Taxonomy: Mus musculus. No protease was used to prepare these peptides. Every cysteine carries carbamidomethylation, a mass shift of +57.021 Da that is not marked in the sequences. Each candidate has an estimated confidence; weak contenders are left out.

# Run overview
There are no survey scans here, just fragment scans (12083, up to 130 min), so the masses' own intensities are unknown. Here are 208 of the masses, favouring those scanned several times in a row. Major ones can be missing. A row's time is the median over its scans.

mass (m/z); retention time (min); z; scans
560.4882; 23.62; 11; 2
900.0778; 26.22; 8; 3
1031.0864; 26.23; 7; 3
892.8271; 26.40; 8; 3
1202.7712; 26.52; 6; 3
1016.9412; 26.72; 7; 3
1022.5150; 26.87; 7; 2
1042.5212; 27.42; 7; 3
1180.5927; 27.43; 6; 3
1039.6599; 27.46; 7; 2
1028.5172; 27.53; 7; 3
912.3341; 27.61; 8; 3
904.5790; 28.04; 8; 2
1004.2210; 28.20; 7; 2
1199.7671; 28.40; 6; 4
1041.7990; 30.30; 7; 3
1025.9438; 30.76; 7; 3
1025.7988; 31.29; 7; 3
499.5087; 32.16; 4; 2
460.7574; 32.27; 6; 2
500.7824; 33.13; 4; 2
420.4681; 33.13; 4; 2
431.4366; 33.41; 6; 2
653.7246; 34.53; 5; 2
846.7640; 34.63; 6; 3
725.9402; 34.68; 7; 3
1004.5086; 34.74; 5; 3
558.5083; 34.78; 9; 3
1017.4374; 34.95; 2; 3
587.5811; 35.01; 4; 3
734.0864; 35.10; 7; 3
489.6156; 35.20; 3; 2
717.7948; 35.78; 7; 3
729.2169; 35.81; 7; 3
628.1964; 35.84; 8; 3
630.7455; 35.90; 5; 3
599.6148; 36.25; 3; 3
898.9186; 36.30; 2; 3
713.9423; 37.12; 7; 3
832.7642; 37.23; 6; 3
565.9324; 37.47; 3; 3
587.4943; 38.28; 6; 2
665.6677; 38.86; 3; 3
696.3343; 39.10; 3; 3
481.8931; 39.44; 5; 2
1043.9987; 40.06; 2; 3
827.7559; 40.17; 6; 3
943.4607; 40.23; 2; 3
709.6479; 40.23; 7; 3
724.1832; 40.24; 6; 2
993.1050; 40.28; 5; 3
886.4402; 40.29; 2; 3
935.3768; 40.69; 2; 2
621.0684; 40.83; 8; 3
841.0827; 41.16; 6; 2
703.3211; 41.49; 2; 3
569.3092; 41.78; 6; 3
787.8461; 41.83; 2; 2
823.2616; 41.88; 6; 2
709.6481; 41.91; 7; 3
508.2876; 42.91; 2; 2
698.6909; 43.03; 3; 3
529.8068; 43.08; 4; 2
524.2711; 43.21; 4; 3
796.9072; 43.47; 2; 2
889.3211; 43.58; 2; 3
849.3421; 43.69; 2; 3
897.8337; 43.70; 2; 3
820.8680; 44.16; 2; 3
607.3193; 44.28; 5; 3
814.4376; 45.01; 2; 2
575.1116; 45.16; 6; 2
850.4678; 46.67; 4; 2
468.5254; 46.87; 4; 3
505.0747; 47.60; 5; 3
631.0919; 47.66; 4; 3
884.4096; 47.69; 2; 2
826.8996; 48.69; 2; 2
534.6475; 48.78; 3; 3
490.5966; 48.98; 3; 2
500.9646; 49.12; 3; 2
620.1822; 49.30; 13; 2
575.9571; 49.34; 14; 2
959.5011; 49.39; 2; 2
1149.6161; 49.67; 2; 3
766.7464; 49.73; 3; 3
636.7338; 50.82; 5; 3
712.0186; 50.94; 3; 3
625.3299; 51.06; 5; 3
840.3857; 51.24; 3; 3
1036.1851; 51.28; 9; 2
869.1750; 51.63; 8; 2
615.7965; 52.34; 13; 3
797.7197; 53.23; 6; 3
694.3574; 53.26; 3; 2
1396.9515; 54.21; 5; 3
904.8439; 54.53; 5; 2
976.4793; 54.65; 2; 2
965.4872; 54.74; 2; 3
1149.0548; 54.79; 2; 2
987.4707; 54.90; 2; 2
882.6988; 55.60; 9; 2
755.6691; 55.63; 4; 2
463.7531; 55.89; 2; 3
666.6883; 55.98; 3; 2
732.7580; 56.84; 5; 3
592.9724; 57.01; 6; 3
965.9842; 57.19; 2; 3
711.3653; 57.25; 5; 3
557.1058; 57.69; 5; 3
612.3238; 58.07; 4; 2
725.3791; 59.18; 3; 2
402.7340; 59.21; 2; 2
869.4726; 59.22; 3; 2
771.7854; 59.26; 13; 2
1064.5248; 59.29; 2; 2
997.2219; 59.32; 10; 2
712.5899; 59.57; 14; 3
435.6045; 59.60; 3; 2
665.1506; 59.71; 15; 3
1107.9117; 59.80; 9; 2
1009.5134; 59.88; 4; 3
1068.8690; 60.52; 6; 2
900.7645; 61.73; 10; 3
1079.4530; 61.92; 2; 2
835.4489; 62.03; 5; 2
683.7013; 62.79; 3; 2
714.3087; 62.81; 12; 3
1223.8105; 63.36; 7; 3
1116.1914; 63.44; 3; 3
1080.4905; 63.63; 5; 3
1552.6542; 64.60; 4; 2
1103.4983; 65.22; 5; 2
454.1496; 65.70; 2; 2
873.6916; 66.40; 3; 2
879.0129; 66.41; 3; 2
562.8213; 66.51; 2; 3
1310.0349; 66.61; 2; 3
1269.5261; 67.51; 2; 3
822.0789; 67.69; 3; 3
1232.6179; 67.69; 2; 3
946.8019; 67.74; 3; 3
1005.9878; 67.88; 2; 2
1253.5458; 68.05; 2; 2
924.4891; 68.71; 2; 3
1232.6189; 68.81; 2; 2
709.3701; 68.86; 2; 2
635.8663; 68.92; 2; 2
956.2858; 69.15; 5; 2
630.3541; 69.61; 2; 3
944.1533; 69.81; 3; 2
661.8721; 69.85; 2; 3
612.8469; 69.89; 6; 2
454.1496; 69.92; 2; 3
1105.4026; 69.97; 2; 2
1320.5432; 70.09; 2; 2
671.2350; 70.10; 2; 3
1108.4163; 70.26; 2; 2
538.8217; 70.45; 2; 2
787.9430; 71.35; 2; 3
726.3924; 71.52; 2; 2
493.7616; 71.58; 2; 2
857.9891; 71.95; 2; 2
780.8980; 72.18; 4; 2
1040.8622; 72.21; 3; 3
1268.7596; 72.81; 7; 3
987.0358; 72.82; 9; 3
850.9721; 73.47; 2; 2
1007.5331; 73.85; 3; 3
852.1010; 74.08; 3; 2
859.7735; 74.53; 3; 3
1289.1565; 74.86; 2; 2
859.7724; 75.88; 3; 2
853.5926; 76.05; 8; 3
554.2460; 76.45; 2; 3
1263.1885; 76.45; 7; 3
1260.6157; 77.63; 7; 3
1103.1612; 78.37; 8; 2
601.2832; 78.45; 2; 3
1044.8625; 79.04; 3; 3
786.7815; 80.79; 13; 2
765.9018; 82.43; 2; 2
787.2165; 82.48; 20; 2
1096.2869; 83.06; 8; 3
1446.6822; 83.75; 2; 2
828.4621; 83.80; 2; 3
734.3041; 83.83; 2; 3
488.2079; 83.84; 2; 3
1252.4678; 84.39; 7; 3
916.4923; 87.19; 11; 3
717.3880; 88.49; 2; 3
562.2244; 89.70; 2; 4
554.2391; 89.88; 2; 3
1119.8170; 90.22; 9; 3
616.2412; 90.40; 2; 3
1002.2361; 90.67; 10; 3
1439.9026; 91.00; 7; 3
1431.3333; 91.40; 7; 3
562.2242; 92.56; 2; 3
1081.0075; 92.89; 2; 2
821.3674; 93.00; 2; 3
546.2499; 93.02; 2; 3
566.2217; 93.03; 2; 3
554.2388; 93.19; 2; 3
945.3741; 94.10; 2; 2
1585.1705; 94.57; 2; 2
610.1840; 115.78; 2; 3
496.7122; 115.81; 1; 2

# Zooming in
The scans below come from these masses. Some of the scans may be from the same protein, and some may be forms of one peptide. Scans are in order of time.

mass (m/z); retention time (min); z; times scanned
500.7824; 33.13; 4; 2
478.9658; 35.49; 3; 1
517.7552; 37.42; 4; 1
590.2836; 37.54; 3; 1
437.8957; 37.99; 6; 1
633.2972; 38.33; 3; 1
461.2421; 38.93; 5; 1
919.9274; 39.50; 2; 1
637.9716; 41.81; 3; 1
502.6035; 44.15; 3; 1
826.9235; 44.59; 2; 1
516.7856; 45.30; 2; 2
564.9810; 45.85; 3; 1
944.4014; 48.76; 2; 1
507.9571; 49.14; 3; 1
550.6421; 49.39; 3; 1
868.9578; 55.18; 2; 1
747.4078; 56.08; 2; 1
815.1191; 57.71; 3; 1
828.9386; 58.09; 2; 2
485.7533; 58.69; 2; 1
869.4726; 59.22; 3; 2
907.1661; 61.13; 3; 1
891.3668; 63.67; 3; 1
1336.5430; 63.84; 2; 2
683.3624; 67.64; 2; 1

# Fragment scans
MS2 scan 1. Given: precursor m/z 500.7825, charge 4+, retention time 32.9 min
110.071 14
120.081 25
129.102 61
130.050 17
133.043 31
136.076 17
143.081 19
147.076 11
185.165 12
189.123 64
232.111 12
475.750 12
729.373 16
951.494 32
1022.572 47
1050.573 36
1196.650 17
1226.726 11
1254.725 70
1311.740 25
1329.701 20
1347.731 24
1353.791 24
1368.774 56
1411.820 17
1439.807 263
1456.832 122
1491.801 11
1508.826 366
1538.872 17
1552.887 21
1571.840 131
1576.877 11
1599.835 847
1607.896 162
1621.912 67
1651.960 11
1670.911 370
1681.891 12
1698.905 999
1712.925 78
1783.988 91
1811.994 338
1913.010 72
Proposed peptide: SRRAEEKIKGVGGACVLVA, 90%
From: Large ribosomal subunit protein uL15 (Rpl27a, P14115)
Peak assignments: y2+ +VA (189.12); b11+ (1254.73); b12+ +G (1311.74); b13+ +G (1368.77); b14+ +A (1439.81); b15+ +C (1599.84); b16+ +V (1698.91); b17+ +L (1811.99); b16-NH3+ (1681.89); a11+ (1226.73); a14+ (1411.82); a15+ (1571.84); a16+ (1670.91); a17+ (1783.99); immonium C(cam) (133.04)

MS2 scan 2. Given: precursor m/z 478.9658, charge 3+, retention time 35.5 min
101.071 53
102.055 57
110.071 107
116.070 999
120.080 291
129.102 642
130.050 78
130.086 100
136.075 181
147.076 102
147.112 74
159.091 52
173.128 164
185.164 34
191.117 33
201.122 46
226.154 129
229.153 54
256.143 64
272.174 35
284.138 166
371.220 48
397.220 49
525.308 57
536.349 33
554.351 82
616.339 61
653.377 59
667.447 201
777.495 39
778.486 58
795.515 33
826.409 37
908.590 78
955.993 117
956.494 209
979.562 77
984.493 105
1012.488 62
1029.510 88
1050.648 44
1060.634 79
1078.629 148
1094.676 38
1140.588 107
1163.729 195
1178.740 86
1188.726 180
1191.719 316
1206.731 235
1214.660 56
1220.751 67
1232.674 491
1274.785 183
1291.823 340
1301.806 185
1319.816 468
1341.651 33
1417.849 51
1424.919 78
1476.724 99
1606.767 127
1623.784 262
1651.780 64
Proposed peptide: KPWIQPKTKVIP, 99%
From: Alpha-S2-casein (CSN1S2, P02663, Bos taurus), a common contaminant
Peak assignments: y1+ +P (116.07); y2+ +I (229.15); b2+ +KP (226.15); b4+ +WI (525.31); b5+ +Q (653.38); b8+ +PKT (979.56); b10+ +KV (1206.73); b11+ +I (1319.82); y6-H2O+ (667.45); y10-H2O+ (1191.72); b10-H2O+ (1188.73); b11-H2O+ (1301.81); a10+ (1178.74); a11+ (1291.82); internal PWI (397.22); immonium Q (101.07); immonium W (159.09)
Likely also present: PREDRATWKSNYFLK (4+, m/z 478.50): y1+ (147.11); b7+ (826.41); b8+ (1012.49); b9+ (1140.59); b11+ (1341.65); b13+ (1651.78)

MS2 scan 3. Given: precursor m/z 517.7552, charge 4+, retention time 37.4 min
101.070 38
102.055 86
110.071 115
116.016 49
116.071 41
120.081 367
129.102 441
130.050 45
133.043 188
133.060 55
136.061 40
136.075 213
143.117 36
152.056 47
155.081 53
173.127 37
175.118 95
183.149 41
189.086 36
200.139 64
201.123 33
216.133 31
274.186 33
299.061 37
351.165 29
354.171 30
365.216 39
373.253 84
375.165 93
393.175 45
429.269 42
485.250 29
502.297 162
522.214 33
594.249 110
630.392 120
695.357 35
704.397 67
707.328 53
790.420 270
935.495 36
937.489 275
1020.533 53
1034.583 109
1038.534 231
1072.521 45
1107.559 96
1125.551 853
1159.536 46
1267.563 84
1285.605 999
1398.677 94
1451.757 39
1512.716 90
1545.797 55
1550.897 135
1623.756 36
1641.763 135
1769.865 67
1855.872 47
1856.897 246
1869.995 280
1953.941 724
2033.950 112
Proposed peptide: NPSKENLCSTFCKEVVR, 99%
From: Alpha-S2-casein (CSN1S2, P02663, Bos taurus), a common contaminant
Peak assignments: y1+ +R (175.12); y2+ +V (274.19); y3+ +V (373.25); y4+ +E (502.30); y5+ +K (630.39); y6+ +C (790.42); y7+ +F (937.49); y8+ +T (1038.53); y9+ +S (1125.55); y10+ +C (1285.61); y11+ +L (1398.68); y12+ +N (1512.72); y13+ +E (1641.76); y14+ +K (1769.87); y15+ +S (1856.90); y16+ +P (1953.94); y8-H2O+ (1020.53); y9-H2O+ (1107.56); y13-H2O+ (1623.76); internal ST (189.09); internal SK (216.13); immonium E (102.06); immonium F (120.08); immonium C(cam) (133.04)

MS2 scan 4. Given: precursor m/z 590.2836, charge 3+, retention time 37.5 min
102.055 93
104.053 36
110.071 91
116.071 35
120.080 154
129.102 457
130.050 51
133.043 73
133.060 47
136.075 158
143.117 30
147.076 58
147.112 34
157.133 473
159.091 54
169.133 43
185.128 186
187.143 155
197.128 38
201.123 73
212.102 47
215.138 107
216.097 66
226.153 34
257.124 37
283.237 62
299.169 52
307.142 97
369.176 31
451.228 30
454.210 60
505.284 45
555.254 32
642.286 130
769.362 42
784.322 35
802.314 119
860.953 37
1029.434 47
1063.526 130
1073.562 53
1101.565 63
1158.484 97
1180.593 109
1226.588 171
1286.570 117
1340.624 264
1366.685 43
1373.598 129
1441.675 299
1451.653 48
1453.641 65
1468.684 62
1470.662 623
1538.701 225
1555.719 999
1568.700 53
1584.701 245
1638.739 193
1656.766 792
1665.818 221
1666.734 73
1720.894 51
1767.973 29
Proposed peptide: AINPSKENLCSTFCK, 99%
From: Alpha-S2-casein (CSN1S2, P02663, Bos taurus), a common contaminant
Peak assignments: y1+ +K (147.11); y2+ +C (307.14); y3+ +F (454.21); y4+ +T (555.25); y5+ +S (642.29); y6+ +C (802.31); y8+ +NL (1029.43); y9+ +E (1158.48); y10+ +K (1286.57); y11+ +S (1373.60); y12+ +P (1470.66); y13+ +N (1584.70); b2+ +AI (185.13); b3+ +N (299.17); y1-H2O+ (129.10); y12-NH3+ (1453.64); a2+ (157.13); immonium E (102.06); immonium F (120.08); immonium C(cam) (133.04)

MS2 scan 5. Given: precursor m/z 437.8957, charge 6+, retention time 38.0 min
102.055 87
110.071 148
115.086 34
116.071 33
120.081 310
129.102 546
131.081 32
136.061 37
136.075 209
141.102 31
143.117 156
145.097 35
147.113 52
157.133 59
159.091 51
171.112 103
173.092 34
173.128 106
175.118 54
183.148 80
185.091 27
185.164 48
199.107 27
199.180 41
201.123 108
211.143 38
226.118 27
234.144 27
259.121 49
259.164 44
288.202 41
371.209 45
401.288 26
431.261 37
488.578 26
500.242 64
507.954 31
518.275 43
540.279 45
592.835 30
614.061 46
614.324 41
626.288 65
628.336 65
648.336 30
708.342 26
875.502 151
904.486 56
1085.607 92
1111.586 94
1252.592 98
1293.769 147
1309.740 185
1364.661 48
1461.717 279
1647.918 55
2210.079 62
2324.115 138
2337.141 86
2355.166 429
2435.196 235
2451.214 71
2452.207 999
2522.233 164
Proposed peptide: VAPSKAREYSKEGWEYLKEHSK, 90%
From: MICOS complex subunit MIC13 (Micos13, Q8R404)
Peak assignments: y1+ +K (147.11); y2+ +S (234.14); y4+ +EH (500.24); y5+ +K (628.34); y7+ +YL (904.49); y19+ (2355.17); y20+ +P (2452.21); b2+ +VA (171.11); y1-H2O+ (129.10); y19-H2O+ (2337.14); y20-NH3+ (2435.20); a2+ (143.12); internal PS (185.09); immonium E (102.06); immonium H (110.07); immonium Y (136.08); immonium W (159.09)

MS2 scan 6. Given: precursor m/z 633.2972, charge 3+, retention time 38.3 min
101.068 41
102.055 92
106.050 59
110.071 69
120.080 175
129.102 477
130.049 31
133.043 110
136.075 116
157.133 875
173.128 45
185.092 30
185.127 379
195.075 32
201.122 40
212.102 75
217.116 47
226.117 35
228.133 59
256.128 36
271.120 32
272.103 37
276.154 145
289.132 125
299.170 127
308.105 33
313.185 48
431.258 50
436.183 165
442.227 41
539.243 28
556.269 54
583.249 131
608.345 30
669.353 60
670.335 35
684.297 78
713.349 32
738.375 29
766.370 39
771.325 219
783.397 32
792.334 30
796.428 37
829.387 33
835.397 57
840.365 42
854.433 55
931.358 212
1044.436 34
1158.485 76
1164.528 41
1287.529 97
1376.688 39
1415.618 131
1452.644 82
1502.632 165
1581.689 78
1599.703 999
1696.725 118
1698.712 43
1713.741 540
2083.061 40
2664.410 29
Compared with scan 4, the neutral mass is about 129.04 Da heavier. Shared peaks include scan 4's b2+ and b3+. Shifted by that mass: scan 4's y1+ to 276.15 (y2+ here), y2+ to 436.18 (y3+ here), y3+ to 583.25 (y4+ here), y4+ to 684.30 (y5+ here), y5+ to 771.33 (y6+ here).
Proposed peptide: AINPSKENLCSTFCKE, 99%
From: Alpha-S2-casein (CSN1S2, P02663, Bos taurus), a common contaminant
Peak assignments: y2+ +KE (276.15); y3+ +C (436.18); y4+ +F (583.25); y5+ +T (684.30); y6+ +S (771.33); y7+ +C (931.36); y8+ +L (1044.44); y9+ +N (1158.49); y10+ +E (1287.53); y11+ +K (1415.62); y13+ +PS (1599.70); y14+ +N (1713.74); b2+ +AI (185.13); b3+ +N (299.17); b8+ (854.43); y1-H2O+ (130.05); y13-H2O+ (1581.69); y14-NH3+ (1696.73); a2+ (157.13); internal PS (185.09); internal NP (212.10); internal IN (228.13); internal CK (289.13); internal FC (308.11); internal PSK (313.19); internal PSKE (442.23); internal PSKEN (556.27); internal PSKENL (669.35); immonium E (102.06); immonium F (120.08); immonium C(cam) (133.04)

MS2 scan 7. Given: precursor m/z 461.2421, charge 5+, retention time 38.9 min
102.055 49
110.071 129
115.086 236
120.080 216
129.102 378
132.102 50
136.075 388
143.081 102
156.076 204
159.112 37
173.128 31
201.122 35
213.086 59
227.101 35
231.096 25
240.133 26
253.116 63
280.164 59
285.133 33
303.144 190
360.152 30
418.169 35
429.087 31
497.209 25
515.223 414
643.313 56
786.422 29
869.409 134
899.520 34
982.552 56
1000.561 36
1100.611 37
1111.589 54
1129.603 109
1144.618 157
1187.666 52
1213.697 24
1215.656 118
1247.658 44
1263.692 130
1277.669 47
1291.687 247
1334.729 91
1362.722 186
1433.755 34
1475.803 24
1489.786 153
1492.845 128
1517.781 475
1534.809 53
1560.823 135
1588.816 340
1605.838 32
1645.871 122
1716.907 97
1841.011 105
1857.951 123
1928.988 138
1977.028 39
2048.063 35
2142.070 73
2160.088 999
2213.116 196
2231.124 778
Proposed peptide: AASVIIRRTGCTFPEKPDFH, 90%
From: Adenosine kinase (Adk, P55264)
Peak assignments: y1+ +H (156.08); y2+ +F (303.14); y3+ +D (418.17); y4+ +P (515.22); y5+ +K (643.31); y7+ +PE (869.41); y18+ (2160.09); y19+ +A (2231.12); b2+ +AA (143.08); b13+ (1433.76); y2-H2O+ (285.13); y4-H2O+ (497.21); y18-H2O+ (2142.07); y19-H2O+ (2213.12); a2+ (115.09); internal PD (213.09); internal PE (227.10); internal PDF (360.15); immonium E (102.06); immonium H (110.07); immonium F (120.08)

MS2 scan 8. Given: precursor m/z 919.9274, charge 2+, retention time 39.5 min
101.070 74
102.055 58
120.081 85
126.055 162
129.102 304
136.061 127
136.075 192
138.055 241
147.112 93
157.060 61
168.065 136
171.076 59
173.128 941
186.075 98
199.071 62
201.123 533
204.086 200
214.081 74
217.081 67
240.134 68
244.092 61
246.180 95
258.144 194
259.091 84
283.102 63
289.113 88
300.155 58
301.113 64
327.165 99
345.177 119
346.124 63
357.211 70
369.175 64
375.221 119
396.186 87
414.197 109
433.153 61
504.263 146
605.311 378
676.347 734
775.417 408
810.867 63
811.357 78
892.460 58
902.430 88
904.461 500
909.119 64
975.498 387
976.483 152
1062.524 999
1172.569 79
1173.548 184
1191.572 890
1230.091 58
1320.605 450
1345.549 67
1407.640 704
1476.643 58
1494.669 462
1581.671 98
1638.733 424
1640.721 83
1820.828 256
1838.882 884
Proposed peptide: SIGSSSEESAEVATEEVK, 99%
From: Alpha-S2-casein (CSN1S2, P02663, Bos taurus), a common contaminant
Peak assignments: y1+ +K (147.11); y2+ +V (246.18); y3+ +E (375.22); y4+ +E (504.26); y5+ +T (605.31); y6+ +A (676.35); y7+ +V (775.42); y8+ +E (904.46); y9+ +A (975.50); y10+ +S (1062.52); y11+ +E (1191.57); y12+ +E (1320.61); y13+ +S (1407.64); y14+ +S (1494.67); y16+ +GS (1638.73); b2+ +SI (201.12); b3+ +G (258.14); b4+ +S (345.18); y1-H2O+ (129.10); y3-H2O+ (357.21); y11-H2O+ (1173.55); y16-H2O++ (810.87); y16-NH3++ (811.36); b3-H2O+ (240.13); b4-H2O+ (327.17); b5-H2O+ (414.20); a2+ (173.13); internal SE-H2O (199.07); internal SE (217.08); internal EE (259.09); internal AEV (300.16); internal SEE (346.12); internal SSEE (433.15); immonium E (102.06)

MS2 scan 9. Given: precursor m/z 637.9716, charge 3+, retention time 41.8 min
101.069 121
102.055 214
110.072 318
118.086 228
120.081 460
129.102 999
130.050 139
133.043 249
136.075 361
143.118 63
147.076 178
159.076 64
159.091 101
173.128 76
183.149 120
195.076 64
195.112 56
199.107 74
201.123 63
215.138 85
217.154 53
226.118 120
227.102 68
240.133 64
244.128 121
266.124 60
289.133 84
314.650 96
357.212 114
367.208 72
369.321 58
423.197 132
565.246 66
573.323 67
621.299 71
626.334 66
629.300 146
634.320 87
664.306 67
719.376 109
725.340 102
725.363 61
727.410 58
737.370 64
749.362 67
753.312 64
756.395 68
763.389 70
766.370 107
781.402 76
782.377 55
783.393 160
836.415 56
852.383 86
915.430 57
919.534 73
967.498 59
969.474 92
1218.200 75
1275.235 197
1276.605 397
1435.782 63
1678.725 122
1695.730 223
Relative to scan 3, the neutral mass is about 156.10 Da lighter. Shifted by that mass: that scan's y2+ to 118.09 (y1+ here), y3+ to 217.15 (y2+ here), y6+ to 634.32 (y5+ here), y7+ to 781.40 (y6+ here), y9+ to 969.47 (y8+ here).
Proposed peptide: NPSKENLCSTFCKEVV, 90%
From: Alpha-S2-casein (CSN1S2, P02663, Bos taurus), a common contaminant
Peak assignments: y1+ +V (118.09); y2+ +V (217.15); y5+ +CKE (634.32); y6+ +F (781.40); y8+ +ST (969.47); y9++ +C (565.25); b7+ (783.39); b14+ (1695.73); y6-H2O+ (763.39); b2-NH3+ (195.08); b7-NH3+ (766.37); b14-NH3+ (1678.73); internal KEV (357.21); immonium E (102.06); immonium F (120.08); immonium C(cam) (133.04)

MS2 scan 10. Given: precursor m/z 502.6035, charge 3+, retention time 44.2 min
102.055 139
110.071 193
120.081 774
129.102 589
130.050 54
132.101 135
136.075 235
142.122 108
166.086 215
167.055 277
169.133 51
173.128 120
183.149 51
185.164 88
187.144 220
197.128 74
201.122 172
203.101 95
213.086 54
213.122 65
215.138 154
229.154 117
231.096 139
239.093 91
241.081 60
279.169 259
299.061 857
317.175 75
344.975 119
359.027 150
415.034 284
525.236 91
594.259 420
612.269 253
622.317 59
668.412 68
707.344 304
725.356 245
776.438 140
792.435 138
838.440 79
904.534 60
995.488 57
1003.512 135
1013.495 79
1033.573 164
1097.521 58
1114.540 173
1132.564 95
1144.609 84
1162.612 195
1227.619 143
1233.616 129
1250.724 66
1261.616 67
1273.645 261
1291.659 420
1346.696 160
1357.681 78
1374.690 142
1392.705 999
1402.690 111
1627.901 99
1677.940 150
Proposed peptide: LTEEEKNRLNFL, 99%
From: Alpha-S2-casein (CSN1S2, P02663, Bos taurus), a common contaminant
Peak assignments: y1+ +L (132.10); y2+ +F (279.17); y6+ (776.44); y7+ +K (904.53); y8+ +E (1033.57); y9+ +E (1162.61); y10+ +E (1291.66); y11+ +T (1392.71); b2+ +LT (215.14); b10+ (1227.62); b11+ +F (1374.69); y9-H2O+ (1144.61); y10-H2O+ (1273.65); b2-H2O+ (197.13); b11-NH3+ (1357.68); a2+ (187.14); a11+ (1346.70); immonium E (102.06); immonium F (120.08)

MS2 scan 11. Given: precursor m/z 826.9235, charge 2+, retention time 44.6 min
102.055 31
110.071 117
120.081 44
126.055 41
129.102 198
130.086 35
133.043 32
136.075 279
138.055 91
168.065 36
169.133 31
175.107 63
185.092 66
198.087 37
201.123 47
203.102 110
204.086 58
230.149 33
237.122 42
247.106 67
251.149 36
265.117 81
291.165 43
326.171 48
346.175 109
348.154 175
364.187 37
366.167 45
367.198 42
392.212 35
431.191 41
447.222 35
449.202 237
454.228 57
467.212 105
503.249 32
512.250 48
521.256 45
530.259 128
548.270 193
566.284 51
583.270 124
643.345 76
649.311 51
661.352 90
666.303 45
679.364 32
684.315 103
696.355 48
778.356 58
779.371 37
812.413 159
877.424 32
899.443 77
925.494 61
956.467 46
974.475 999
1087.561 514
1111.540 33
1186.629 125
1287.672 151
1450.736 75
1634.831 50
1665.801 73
Proposed peptide: TTYTVLPVEQETKSG, 99%
From: Ceruloplasmin (Cp, Q61147)
Peak assignments: y3+ +KSG (291.17); y4+ +T (392.21); y5+ +E (521.26); y6+ +Q (649.31); y7+ +E (778.36); y8+ +V (877.42); y9+ +P (974.48); y10+ +L (1087.56); y11+ +V (1186.63); y12+ +T (1287.67); y13+ +Y (1450.74); b2+ +TT (203.10); b3+ +Y (366.17); b4+ +T (467.21); b5+ +V (566.28); b6+ +L (679.36); y5-H2O+ (503.25); y9-H2O+ (956.47); b2-H2O+ (185.09); b3-H2O+ (348.15); b4-H2O+ (449.20); b5-H2O+ (548.27); b6-H2O+ (661.35); a2+ (175.11); internal TV (201.12); internal TK (230.15); internal TY-CO (237.12); internal TY-H2O (247.11); internal TY (265.12); internal PVE (326.17); internal YTV-H2O (346.18); internal YTV (364.19); internal PVEQ (454.23); internal PVEQE (583.27); internal PVEQET (684.32); immonium E (102.06); immonium Y (136.08)

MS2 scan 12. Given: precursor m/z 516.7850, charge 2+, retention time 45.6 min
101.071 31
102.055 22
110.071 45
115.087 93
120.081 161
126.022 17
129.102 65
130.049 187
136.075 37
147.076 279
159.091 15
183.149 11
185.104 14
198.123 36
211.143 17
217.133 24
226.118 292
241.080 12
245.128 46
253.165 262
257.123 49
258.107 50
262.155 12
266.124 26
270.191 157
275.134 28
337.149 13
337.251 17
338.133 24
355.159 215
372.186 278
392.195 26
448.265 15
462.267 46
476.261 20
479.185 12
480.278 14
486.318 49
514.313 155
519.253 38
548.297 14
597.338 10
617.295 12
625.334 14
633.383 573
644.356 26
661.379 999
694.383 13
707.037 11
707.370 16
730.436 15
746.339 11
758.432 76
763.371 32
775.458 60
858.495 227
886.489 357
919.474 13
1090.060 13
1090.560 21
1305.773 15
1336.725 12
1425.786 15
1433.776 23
Proposed peptide: IRPFFPQQ, 95%
From: Fibrinogen beta chain (Fgb, Q8K0E8)
Peak assignments: y1+ +Q (147.08); y2+ +Q (275.13); y3+ +P (372.19); y4+ +F (519.25); y6+ +PF (763.37); y7+ +R (919.47); b2+ +IR (270.19); b4+ +PF (514.31); b5+ +F (661.38); b6+ +P (758.43); b7+ +Q (886.49); y1-NH3+ (130.05); y2-H2O+ (257.12); y2-NH3+ (258.11); y3-NH3+ (355.16); b2-NH3+ (253.17); b5-NH3+ (644.36); a4+ (486.32); a5+ (633.38); a6+ (730.44); a7+ (858.50); internal PQ-CO (198.12); internal PF-CO (217.13); internal PQ (226.12); internal PF (245.13); internal PFF (392.20); internal RPFF (548.30); immonium Q (101.07); immonium F (120.08)

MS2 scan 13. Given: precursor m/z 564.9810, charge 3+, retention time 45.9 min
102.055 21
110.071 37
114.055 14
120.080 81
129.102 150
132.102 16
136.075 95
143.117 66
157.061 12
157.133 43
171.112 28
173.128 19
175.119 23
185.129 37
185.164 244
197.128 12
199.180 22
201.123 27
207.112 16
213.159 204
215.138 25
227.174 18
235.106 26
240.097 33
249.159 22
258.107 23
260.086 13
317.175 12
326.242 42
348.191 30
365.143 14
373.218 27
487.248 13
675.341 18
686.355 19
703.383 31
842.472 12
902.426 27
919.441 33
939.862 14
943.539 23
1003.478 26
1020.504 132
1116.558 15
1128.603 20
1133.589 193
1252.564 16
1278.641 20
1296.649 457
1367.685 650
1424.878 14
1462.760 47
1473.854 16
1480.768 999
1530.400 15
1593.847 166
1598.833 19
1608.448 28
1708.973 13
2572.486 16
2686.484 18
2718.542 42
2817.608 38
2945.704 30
Proposed peptide: VLLAYLTSESSRPTR, 99%
From: Pregnancy zone protein (Pzp, Q61838)
Peak assignments: y1+ +R (175.12); y3+ +PT (373.22); y6+ +SSR (703.38); y9+ +TSE (1020.50); y10+ +L (1133.59); y11+ +Y (1296.65); y12+ +A (1367.69); y13+ +L (1480.77); y14+ +L (1593.85); b2+ +VL (213.16); b3+ +L (326.24); y6-NH3+ (686.36); y8-NH3+ (902.43); y9-NH3+ (1003.48); y10-NH3+ (1116.56); y11-H2O+ (1278.64); y12-H2O++ (675.34); y13-H2O+ (1462.76); a2+ (185.16); internal LA-CO (157.13); internal LA (185.13); internal LT-H2O (197.13); internal LL-CO (199.18); internal AY-CO (207.11); internal LT (215.14); internal LL (227.17); internal AY (235.11); internal LAY (348.19); immonium E (102.06); immonium Y (136.08)

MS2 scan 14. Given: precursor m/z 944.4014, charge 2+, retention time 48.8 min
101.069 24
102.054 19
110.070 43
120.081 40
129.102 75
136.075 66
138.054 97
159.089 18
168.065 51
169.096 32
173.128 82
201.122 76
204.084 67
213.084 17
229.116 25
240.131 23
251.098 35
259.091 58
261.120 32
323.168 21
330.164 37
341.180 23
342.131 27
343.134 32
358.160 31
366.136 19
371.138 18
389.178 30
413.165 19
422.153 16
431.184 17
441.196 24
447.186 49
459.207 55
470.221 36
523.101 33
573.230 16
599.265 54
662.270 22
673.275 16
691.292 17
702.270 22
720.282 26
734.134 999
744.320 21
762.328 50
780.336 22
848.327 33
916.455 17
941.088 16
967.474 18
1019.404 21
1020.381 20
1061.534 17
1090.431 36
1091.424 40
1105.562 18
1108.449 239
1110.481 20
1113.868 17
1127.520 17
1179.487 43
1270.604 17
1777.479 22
Proposed peptide: TVEEYSAPFSDGSEQGNA, 90%
From: Pregnancy zone protein (Pzp, Q61838)
Peak assignments: y3+ +GNA (261.12); y4+ +Q (389.18); y7+ +GSE (662.27); y11+ (1108.45); y12+ +A (1179.49); b2+ +TV (201.12); b3+ +E (330.16); b4+ +E (459.21); b7+ +YSA (780.34); y11-H2O+ (1090.43); y11-NH3+ (1091.42); b4-H2O+ (441.20); b6-H2O+ (691.29); b7-H2O+ (762.33); a2+ (173.13); internal VEE (358.16); internal EEY (422.15); internal PFSD (447.19); immonium Q (101.07); immonium E (102.05); immonium F (120.08); immonium Y (136.08)

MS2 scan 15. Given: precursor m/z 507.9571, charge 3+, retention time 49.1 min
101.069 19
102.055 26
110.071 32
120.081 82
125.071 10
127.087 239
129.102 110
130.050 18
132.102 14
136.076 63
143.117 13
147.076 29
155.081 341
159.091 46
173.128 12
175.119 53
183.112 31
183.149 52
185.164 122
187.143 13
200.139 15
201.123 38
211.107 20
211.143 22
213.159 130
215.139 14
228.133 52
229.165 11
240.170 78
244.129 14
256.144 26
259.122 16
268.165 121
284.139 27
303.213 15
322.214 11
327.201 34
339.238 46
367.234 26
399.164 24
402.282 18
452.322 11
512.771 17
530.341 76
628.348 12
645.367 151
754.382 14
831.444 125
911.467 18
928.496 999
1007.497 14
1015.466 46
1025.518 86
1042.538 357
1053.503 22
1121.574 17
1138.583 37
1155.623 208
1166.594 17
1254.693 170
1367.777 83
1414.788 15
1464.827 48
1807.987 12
Proposed peptide: GPIVLNPWDQVKR, 99%
From: Alpha-S2-casein (CSN1S2, P02663, Bos taurus), a common contaminant
Peak assignments: y1+ +R (175.12); y2+ +K (303.21); y3+ +V (402.28); y4+ +Q (530.34); y5+ +D (645.37); y6+ +W (831.44); y7+ +P (928.50); y8+ +N (1042.54); y9+ +L (1155.62); y10+ +V (1254.69); y11+ +I (1367.78); y12+ +P (1464.83); b2+ +GP (155.08); b3+ +I (268.17); b4+ +V (367.23); y7-NH3+ (911.47); y8-NH3+ (1025.52); y8-H2O++ (512.77); a2+ (127.09); a3+ (240.17); a4+ (339.24); internal PI-CO (183.15); internal IV-CO (185.16); internal LN-CO (200.14); internal PI (211.14); internal IV (213.16); internal LN (228.13); internal PW-CO (256.14); internal PW (284.14); internal VLN (327.20); internal PWD (399.16); internal PWDQVK (754.38); immonium Q (101.07); immonium W (159.09)

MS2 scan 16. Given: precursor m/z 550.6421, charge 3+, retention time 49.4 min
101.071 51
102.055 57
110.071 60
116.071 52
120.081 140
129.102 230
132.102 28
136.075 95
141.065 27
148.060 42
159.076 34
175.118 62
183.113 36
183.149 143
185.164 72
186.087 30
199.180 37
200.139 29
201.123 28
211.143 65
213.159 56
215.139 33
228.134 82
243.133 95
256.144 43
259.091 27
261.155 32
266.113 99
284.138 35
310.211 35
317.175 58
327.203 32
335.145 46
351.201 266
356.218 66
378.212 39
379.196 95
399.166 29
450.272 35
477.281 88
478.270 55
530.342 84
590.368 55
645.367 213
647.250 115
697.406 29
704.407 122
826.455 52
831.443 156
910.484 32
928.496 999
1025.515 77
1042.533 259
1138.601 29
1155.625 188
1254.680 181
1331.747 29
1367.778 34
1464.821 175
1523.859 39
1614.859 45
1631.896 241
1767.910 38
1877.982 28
Relative to scan 15, the neutral mass is about 128.05 Da heavier. Shared peaks include that scan's y5+, y6+, y7+, y8+, y9+, y10+, y11+ and y12+.
Proposed peptide: QGPIVLNPWDQVKR, 99%
From: Alpha-S2-casein (CSN1S2, P02663, Bos taurus), a common contaminant
Peak assignments: y1+ +R (175.12); y4+ +QVK (530.34); y5+ +D (645.37); y6+ +W (831.44); y7+ +P (928.50); y8+ +N (1042.53); y9+ +L (1155.63); y10+ +V (1254.68); y11+ +I (1367.78); y12+ +P (1464.82); b2+ +QG (186.09); y7-H2O+ (910.48); y8-NH3+ (1025.52); y9-NH3+ (1138.60); b3-NH3+ (266.11); b4-H2O+ (378.21); b4-NH3+ (379.20); b5-H2O+ (477.28); b5-NH3+ (478.27); b6-H2O+ (590.37); b7-H2O+ (704.41); a1+ (101.07); internal PI-CO (183.15); internal IV-CO (185.16); internal LN-CO (200.14); internal PI (211.14); internal IV (213.16); internal LN (228.13); internal PW-CO (256.14); internal PW (284.14); internal PIV (310.21); internal VLN (327.20); internal PWD (399.17)

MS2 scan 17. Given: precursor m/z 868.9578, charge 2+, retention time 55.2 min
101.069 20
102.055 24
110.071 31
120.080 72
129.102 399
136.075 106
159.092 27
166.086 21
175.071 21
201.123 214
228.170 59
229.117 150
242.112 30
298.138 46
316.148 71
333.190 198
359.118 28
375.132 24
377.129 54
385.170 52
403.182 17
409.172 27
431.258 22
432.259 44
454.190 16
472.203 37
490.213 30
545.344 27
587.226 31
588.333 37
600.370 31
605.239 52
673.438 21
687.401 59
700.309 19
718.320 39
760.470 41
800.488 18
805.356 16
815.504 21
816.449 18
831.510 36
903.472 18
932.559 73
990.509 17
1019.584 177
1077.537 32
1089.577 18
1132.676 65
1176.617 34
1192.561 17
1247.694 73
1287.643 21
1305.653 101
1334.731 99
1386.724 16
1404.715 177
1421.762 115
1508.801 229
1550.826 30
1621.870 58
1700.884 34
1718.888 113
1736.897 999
Proposed peptide: DLSSSDLSTASKIVKW, 99%
From: Pregnancy zone protein (Pzp, Q61838)
Peak assignments: y2+ +KW (333.19); y3+ +V (432.26); y4+ +I (545.34); y5+ +K (673.44); y6+ +S (760.47); y7+ +A (831.51); y8+ +T (932.56); y9+ +S (1019.58); y10+ +L (1132.68); y11+ +D (1247.69); y12+ +S (1334.73); y13+ +S (1421.76); y14+ +S (1508.80); y15+ +L (1621.87); b2+ +DL (229.12); b3+ +S (316.15); b4+ +S (403.18); b5+ +S (490.21); b6+ +D (605.24); b7+ +L (718.32); b8+ +S (805.36); b12+ (1192.56); b13+ +I (1305.65); b14+ +V (1404.72); b3-H2O+ (298.14); b4-H2O+ (385.17); b5-H2O+ (472.20); b6-H2O+ (587.23); b7-H2O+ (700.31); b13-H2O+ (1287.64); b14-H2O+ (1386.72); a2+ (201.12); p+ (1736.90); internal SS (175.07); internal VK (228.17); internal SSSD (377.13); immonium W (159.09)

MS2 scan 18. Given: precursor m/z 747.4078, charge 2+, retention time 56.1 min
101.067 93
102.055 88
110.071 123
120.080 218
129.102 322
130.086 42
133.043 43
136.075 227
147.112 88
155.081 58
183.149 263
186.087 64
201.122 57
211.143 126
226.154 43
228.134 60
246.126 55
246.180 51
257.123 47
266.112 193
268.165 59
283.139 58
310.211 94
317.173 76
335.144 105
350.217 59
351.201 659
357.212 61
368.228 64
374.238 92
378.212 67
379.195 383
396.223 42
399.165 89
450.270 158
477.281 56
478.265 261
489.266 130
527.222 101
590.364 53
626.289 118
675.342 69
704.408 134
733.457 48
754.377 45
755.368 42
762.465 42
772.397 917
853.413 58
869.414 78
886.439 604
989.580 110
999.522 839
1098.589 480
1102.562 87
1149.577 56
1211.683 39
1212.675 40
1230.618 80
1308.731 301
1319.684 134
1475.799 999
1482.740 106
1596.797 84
Against scan 16, the neutral mass is about 156.10 Da lighter. Shared peaks include that scan's b2+. Shifted by that mass: scan 16's y4+ to 374.24 (y3+ here), y5+ to 489.27 (y4+ here), y6+ to 675.34 (y5+ here), y7+ to 772.40 (y6+ here), y8+ to 886.44 (y7+ here).
Proposed peptide: QGPIVLNPWDQVK, 99%
From: Alpha-S2-casein (CSN1S2, P02663, Bos taurus), a common contaminant
Peak assignments: y1+ +K (147.11); y2+ +V (246.18); y3+ +Q (374.24); y4+ +D (489.27); y5+ +W (675.34); y6+ +P (772.40); y7+ +N (886.44); y8+ +L (999.52); y9+ +V (1098.59); y10+ +I (1211.68); y11+ +P (1308.73); b2+ +QG (186.09); b3+ +P (283.14); b4+ +I (396.22); y1-H2O+ (129.10); y1-NH3+ (130.09); y3-NH3+ (357.21); y6-NH3+ (755.37); y7-NH3+ (869.41); b3-NH3+ (266.11); b4-H2O+ (378.21); b4-NH3+ (379.20); b5-H2O+ (477.28); b5-NH3+ (478.27); b6-H2O+ (590.36); b7-H2O+ (704.41); b10-H2O+ (1102.56); b11-H2O+ (1230.62); a4+ (368.23); internal GP (155.08); internal PI-CO (183.15); internal PI (211.14); internal LN (228.13); internal GPI (268.17); internal PIV (310.21); internal PWD (399.17); internal PWDQ (527.22); internal PWDQV (626.29)

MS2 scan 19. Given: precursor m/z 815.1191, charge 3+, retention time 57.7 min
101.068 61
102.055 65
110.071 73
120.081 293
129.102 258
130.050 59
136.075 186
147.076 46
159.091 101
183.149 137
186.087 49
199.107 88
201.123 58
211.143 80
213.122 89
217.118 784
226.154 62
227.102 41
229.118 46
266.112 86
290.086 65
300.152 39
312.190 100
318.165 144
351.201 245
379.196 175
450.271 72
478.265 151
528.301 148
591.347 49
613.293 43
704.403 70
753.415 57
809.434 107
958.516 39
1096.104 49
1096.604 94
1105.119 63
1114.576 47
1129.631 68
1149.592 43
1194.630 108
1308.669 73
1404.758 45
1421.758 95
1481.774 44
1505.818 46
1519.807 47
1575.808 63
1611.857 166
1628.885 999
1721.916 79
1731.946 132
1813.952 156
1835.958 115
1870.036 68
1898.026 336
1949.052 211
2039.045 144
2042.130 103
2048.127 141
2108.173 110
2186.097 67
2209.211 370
Compared with scan 16, this peptide measures about 793.43 Da heavier. Recurring here: scan 16's b2+. Shifted by that mass: scan 16's y7+ to 1721.92 (y15+ here), y8+ to 1835.96 (y16+ here), y9+ to 1949.05 (y17+ here), y10+ to 2048.13 (y18+ here).
Proposed peptide: QGPIVLNPWDQVKRNAVPITPT, 90%
From: Alpha-S2-casein (CSN1S2, P02663, Bos taurus), a common contaminant
Peak assignments: y2+ +PT (217.12); y3+ +T (318.17); y5+ +PI (528.30); y15+ (1721.92); y16+ +N (1835.96); y17+ +L (1949.05); y18+ +V (2048.13); y20++ +PI (1129.63); b2+ +QG (186.09); b17++ (958.52); y1-H2O+ (102.06); y2-H2O+ (199.11); y3-H2O+ (300.15); y13-NH3+ (1421.76); b3-NH3+ (266.11); b4-NH3+ (379.20); b5-NH3+ (478.27); b6-NH3+ (591.35); b7-H2O+ (704.40); b17-H2O+ (1898.03); b19-H2O+ (2108.17); b20-H2O+ (2209.21); b20-H2O++ (1105.12); p-NH3+++ (809.43); internal PI-CO (183.15); internal PI (211.14); internal PIT (312.19); immonium W (159.09)

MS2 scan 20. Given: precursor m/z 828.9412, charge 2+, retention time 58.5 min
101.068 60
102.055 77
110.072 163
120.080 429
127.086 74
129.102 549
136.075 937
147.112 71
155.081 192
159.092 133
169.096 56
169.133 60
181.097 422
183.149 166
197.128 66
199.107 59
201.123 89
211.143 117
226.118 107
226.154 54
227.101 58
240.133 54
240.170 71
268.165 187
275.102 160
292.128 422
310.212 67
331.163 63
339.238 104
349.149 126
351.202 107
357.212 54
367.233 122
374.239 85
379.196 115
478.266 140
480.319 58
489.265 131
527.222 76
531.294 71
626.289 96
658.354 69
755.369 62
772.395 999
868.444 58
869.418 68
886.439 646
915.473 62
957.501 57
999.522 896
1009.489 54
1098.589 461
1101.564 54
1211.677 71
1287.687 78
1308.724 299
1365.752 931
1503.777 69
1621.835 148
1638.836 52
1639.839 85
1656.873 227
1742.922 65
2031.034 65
Against scan 18, this peptide measures about 163.07 Da heavier. Recurring here: that scan's y3+, y4+, y6+, y7+, y8+, y9+, y10+ and y11+. Shifted by that mass: scan 18's b2+ to 349.15 (b3+ here).
Proposed peptide: YQGPIVLNPWDQVK, 99%
From: Alpha-S2-casein (CSN1S2, P02663, Bos taurus), a common contaminant
Peak assignments: y1+ +K (147.11); y3+ +QV (374.24); y4+ +D (489.27); y6+ +PW (772.40); y7+ +N (886.44); y8+ +L (999.52); y9+ +V (1098.59); y10+ +I (1211.68); y11+ +P (1308.72); y12+ +G (1365.75); b2+ +YQ (292.13); b3+ +G (349.15); b6+ +PIV (658.35); y1-H2O+ (129.10); y3-NH3+ (357.21); y6-NH3+ (755.37); y7-NH3+ (869.42); b2-NH3+ (275.10); p+ (1656.87); internal GP-CO (127.09); internal GP (155.08); internal PI-CO (183.15); internal PI (211.14); internal GPI (268.17); internal PIV (310.21); internal GPIV (367.23); internal PWDQ (527.22); internal PWDQV (626.29); immonium Y (136.08); immonium W (159.09)

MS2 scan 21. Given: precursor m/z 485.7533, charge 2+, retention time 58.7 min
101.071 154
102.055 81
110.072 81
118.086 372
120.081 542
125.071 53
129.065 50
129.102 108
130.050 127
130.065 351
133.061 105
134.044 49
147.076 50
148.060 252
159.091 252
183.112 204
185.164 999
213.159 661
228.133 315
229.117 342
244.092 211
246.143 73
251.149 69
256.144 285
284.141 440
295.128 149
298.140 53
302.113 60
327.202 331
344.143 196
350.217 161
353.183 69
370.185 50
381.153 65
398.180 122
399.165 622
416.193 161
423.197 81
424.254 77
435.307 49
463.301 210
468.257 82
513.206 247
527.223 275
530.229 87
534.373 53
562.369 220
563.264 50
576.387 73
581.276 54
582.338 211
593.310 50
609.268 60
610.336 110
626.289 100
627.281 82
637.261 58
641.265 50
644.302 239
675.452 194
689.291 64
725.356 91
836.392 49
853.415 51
Proposed peptide: VLNPWDQV, 90%
From: Alpha-S2-casein (CSN1S2, P02663, Bos taurus), a common contaminant
Peak assignments: y1+ +V (118.09); y2+ +Q (246.14); y5+ +PWD (644.30); b2+ +VL (213.16); b3+ +N (327.20); b4+ +P (424.25); b5+ +W (610.34); b6+ +D (725.36); b7+ +Q (853.42); y2-H2O+ (228.13); y2-NH3+ (229.12); y3-NH3+ (344.14); y4-NH3+ (530.23); y5-H2O+ (626.29); y5-NH3+ (627.28); b5-NH3+ (593.31); b7-NH3+ (836.39); a2+ (185.16); a5+ (582.34); internal NPW (398.18); internal PWD (399.17); internal NPWD (513.21); internal PWDQ (527.22); immonium Q (101.07); immonium W (159.09)

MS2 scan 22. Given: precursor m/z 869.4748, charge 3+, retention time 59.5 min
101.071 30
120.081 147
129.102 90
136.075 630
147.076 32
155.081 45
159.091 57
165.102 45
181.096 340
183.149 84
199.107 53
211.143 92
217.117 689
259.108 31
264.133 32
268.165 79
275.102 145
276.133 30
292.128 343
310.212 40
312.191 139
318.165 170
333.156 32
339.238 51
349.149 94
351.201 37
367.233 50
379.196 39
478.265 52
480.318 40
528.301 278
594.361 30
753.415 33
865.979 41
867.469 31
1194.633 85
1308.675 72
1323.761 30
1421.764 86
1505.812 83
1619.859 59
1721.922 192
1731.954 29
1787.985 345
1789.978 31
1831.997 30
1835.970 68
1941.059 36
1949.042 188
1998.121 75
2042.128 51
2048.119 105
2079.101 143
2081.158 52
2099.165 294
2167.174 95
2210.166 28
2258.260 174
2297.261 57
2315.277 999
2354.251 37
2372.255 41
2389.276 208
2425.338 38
Against scan 19, the neutral mass is about 163.07 Da heavier. Recurring here: scan 19's y2+, y3+, y5+, y15+, y16+, y17+ and y18+. Shifted by that mass: scan 19's b2+ to 349.15 (b3+ here).
Proposed peptide: YQGPIVLNPWDQVKRNAVPITPT, 90%
From: Alpha-S2-casein (CSN1S2, P02663, Bos taurus), a common contaminant
Peak assignments: y2+ +PT (217.12); y3+ +T (318.17); y5+ +PI (528.30); y12+ (1323.76); y15+ +PWD (1721.92); y16+ +N (1835.97); y17+ +L (1949.04); y18+ +V (2048.12); y20+ +PI (2258.26); y21+ +G (2315.28); b2+ +YQ (292.13); b3+ +G (349.15); b18+ (2079.10); y2-H2O+ (199.11); y13-NH3+ (1421.76); y21-H2O+ (2297.26); y22-H2O+ (2425.34); b2-NH3+ (275.10); b8-H2O+ (867.47); a2+ (264.13); internal GP (155.08); internal PI-CO (183.15); internal PI (211.14); internal GPI (268.17); internal PIV (310.21); internal PIT (312.19); internal GPIV (367.23); immonium Q (101.07); immonium Y (136.08); immonium W (159.09)

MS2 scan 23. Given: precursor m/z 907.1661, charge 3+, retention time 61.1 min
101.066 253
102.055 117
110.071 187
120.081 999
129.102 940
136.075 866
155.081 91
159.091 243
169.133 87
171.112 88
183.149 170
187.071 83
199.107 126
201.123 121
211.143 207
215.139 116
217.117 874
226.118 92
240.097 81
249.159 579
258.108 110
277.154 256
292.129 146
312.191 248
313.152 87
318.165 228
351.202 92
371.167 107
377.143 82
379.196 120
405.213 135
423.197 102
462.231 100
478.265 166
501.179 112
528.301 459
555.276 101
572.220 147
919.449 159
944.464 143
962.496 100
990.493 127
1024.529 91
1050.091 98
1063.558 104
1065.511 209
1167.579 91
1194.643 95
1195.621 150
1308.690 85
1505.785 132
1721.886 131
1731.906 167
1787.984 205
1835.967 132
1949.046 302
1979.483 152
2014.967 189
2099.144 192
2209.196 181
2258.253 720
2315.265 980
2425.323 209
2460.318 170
Relative to scan 22, the neutral mass is about 113.07 Da heavier. The peaks in common include that scan's y2+, y3+, y5+, y16+, y17+, y20+ and y21+. Shifted by that mass: that scan's b2+ to 405.21 (b3+ here), b3+ to 462.23 (b4+ here).
Proposed peptide: LYQGPIVLNPWDQVKRNAVPITPT, 90%
From: Alpha-S2-casein (CSN1S2, P02663, Bos taurus), a common contaminant
Peak assignments: y2+ +PT (217.12); y3+ +T (318.17); y5+ +PI (528.30); y16+ (1835.97); y17+ +L (1949.05); y20+ +PIV (2258.25); y21+ +G (2315.27); b2+ +LY (277.15); b3+ +Q (405.21); b4+ +G (462.23); y1-H2O+ (102.06); y2-H2O+ (199.11); y22-H2O+ (2425.32); a2+ (249.16); internal GP (155.08); internal AV (171.11); internal PI-CO (183.15); internal PI (211.14); internal IT (215.14); internal YQ (292.13); internal PIT (312.19); immonium Y (136.08); immonium W (159.09)

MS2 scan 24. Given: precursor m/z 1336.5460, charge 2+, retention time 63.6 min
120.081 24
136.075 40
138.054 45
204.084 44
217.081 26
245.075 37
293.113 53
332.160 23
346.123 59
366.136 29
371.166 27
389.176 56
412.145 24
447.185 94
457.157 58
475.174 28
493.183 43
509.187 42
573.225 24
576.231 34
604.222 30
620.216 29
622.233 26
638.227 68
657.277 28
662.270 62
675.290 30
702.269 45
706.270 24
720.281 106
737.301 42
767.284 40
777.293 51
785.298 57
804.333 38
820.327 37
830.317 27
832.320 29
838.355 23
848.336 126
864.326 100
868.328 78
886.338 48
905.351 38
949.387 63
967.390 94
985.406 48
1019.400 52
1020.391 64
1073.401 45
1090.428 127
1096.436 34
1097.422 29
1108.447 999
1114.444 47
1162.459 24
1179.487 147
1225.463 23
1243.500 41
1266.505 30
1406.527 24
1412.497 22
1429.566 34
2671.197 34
Relative to scan 14, this peptide measures about 784.29 Da heavier. The peaks in common include that scan's y4+, y7+, y11+ and y12+. Moved by the same mass: scan 14's b2+ to 985.41 (b8+ here), b3+ to 1114.44 (b9+ here), b4+ to 1243.50 (b10+ here).
Proposed peptide: YETDEFTVEEYSAPFSDGSEQGNA, 99%
From: Pregnancy zone protein (Pzp, Q61838)
Peak assignments: y4+ (389.18); y7+ +GSE (662.27); y8+ +D (777.29); y9+ +S (864.33); y11+ +PF (1108.45); y12+ +A (1179.49); y13+ +S (1266.51); y14+ +Y (1429.57); b2+ +YE (293.11); b4+ +TD (509.19); b5+ +E (638.23); b6+ +F (785.30); b7+ +T (886.34); b8+ +V (985.41); b9+ +E (1114.44); b10+ +E (1243.50); b11+ +Y (1406.53); y4-H2O+ (371.17); y11-H2O+ (1090.43); y12-NH3+ (1162.46); b5-H2O+ (620.22); b6-H2O+ (767.28); b7-H2O+ (868.33); b8-H2O+ (967.39); b9-H2O+ (1096.44); b10-H2O+ (1225.46); internal TD (217.08); internal DE (245.08); internal PFS (332.16); internal ETD (346.12); internal PFSD (447.19); immonium F (120.08); immonium Y (136.08)

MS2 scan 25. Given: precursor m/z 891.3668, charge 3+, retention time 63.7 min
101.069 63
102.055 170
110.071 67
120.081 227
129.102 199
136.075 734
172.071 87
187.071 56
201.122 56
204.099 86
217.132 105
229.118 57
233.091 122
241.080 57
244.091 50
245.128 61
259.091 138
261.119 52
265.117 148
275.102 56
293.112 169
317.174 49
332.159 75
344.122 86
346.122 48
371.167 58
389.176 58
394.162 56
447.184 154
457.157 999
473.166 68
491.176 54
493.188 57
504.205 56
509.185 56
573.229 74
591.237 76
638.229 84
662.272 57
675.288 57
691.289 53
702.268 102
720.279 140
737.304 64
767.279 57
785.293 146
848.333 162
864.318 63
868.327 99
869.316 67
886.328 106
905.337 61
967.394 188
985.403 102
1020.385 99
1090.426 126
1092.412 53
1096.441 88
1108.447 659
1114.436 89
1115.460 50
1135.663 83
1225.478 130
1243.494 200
Same neutral mass as scan 24, in a different charge state and at about the same time. Recurring here: scan 24's b6+, b8+, b9+, b10+, y4+, y7+, y9+ and y11+.
Proposed peptide: YETDEFTVEEYSAPFSDGSEQGNA, 99%
From: Pregnancy zone protein (Pzp, Q61838)
Peak assignments: y2+ +NA (204.10); y3+ +G (261.12); y4+ +Q (389.18); y7+ +GSE (662.27); y9+ +SD (864.32); y11+ +PF (1108.45); b2+ +YE (293.11); b3+ +T (394.16); b4+ +D (509.19); b5+ +E (638.23); b6+ +F (785.29); b8+ +TV (985.40); b9+ +E (1114.44); b10+ +E (1243.49); y2-NH3+ (187.07); y3-NH3+ (244.09); y4-H2O+ (371.17); y11-H2O+ (1090.43); b2-H2O+ (275.10); b4-H2O+ (491.18); b6-H2O+ (767.28); b7-H2O+ (868.33); b8-H2O+ (967.39); b9-H2O+ (1096.44); b10-H2O+ (1225.48); a2+ (265.12); internal GN (172.07); internal TV (201.12); internal PF-CO (217.13); internal VE (229.12); internal EE-H2O (241.08); internal PF (245.13); internal EE (259.09); internal PFS (332.16); internal ETD (346.12); internal PFSD (447.18); internal TDEF (493.19); internal PFSDG (504.21); internal PFSDGS (591.24); immonium Q (101.07); immonium E (102.06); immonium F (120.08); immonium Y (136.08)

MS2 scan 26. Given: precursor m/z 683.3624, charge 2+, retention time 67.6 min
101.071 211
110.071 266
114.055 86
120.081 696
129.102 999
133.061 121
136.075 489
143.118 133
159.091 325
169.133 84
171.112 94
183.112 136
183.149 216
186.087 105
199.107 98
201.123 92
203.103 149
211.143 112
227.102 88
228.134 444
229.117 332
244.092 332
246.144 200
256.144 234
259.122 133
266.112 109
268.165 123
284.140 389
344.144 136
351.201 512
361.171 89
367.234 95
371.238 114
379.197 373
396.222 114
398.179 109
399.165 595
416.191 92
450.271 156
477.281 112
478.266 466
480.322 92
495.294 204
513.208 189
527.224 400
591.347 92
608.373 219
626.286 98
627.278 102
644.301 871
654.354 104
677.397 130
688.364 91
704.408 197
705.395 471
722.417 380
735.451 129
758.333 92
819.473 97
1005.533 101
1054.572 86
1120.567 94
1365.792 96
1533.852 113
Compared with scan 18, the neutral mass is about 128.09 Da lighter. Recurring here: scan 18's b2+ and b4+. Shifted by that mass: scan 18's y3+ to 246.14 (y2+ here), y4+ to 361.17 (y3+ here), y6+ to 644.30 (y5+ here), y7+ to 758.33 (y6+ here).
Proposed peptide: QGPIVLNPWDQV, 99%
From: Alpha-S2-casein (CSN1S2, P02663, Bos taurus), a common contaminant
Peak assignments: y2+ +QV (246.14); y3+ +D (361.17); y5+ +PW (644.30); y6+ +N (758.33); b2+ +QG (186.09); b4+ +PI (396.22); b5+ +V (495.29); b6+ +L (608.37); b7+ +N (722.42); b8+ +P (819.47); b10+ +WD (1120.57); y2-H2O+ (228.13); y2-NH3+ (229.12); y3-NH3+ (344.14); y5-H2O+ (626.29); y5-NH3+ (627.28); b3-NH3+ (266.11); b4-NH3+ (379.20); b5-H2O+ (477.28); b5-NH3+ (478.27); b6-NH3+ (591.35); b7-H2O+ (704.41); b7-NH3+ (705.40); a1+ (101.07); internal GPI (268.17); internal GPIV (367.23); internal NPW (398.18); internal PWD (399.17); internal NPWD (513.21); internal PWDQ (527.22); immonium W (159.09)

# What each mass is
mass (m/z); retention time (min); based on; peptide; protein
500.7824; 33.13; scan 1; SRRAEEKIKGVGGACVLVA; Rpl27a
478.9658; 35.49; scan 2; KPWIQPKTKVIP; CSN1S2 of Bos taurus, a contaminant
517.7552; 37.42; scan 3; NPSKENLCSTFCKEVVR; CSN1S2 of Bos taurus, a contaminant
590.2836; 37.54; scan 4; AINPSKENLCSTFCK; CSN1S2 of Bos taurus, a contaminant
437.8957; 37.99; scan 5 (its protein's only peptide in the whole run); VAPSKAREYSKEGWEYLKEHSK; Micos13 (rests on one peptide)
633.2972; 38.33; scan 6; AINPSKENLCSTFCKE; CSN1S2 of Bos taurus, a contaminant
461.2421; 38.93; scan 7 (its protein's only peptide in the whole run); AASVIIRRTGCTFPEKPDFH; Adk (rests on one peptide)
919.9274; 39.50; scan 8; SIGSSSEESAEVATEEVK; CSN1S2 of Bos taurus, a contaminant
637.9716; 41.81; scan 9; NPSKENLCSTFCKEVV; CSN1S2 of Bos taurus, a contaminant
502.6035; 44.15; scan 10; LTEEEKNRLNFL; CSN1S2 of Bos taurus, a contaminant
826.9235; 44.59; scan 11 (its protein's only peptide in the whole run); TTYTVLPVEQETKSG; Cp (rests on one peptide)
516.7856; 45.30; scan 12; IRPFFPQQ; Fgb
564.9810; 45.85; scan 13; VLLAYLTSESSRPTR; Pzp
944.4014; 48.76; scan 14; TVEEYSAPFSDGSEQGNA; Pzp
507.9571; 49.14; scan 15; GPIVLNPWDQVKR; CSN1S2 of Bos taurus, a contaminant
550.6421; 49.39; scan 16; QGPIVLNPWDQVKR; CSN1S2 of Bos taurus, a contaminant
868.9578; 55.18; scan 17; DLSSSDLSTASKIVKW; Pzp
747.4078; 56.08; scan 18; QGPIVLNPWDQVK; CSN1S2 of Bos taurus, a contaminant
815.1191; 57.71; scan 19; QGPIVLNPWDQVKRNAVPITPT; CSN1S2 of Bos taurus, a contaminant
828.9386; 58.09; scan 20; YQGPIVLNPWDQVK; CSN1S2 of Bos taurus, a contaminant
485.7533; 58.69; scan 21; VLNPWDQV; CSN1S2 of Bos taurus, a contaminant
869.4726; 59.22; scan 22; YQGPIVLNPWDQVKRNAVPITPT; CSN1S2 of Bos taurus, a contaminant
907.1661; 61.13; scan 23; LYQGPIVLNPWDQVKRNAVPITPT; CSN1S2 of Bos taurus, a contaminant
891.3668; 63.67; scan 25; YETDEFTVEEYSAPFSDGSEQGNA; Pzp
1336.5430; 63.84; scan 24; YETDEFTVEEYSAPFSDGSEQGNA; Pzp
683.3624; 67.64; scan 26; QGPIVLNPWDQV; CSN1S2 of Bos taurus, a contaminant

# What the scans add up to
- Scans 2, 3, 4, 6, 8, 9, 10, 15, 16, 18, 19, 20, 21, 22, 23 and 26: 16 peptides of Alpha-S2-casein (CSN1S2, P02663, Bos taurus), a common contaminant. These scans cover residues 42-60, 68-85, 114-137, 168-179 and 206-217 of its 222 residues.
- Scans 13, 14, 17, 24 and 25: 4 peptides of Pregnancy zone protein (Pzp, Q61838). These scans cover residues 1225-1255 and 1472-1495 of its 1495 residues.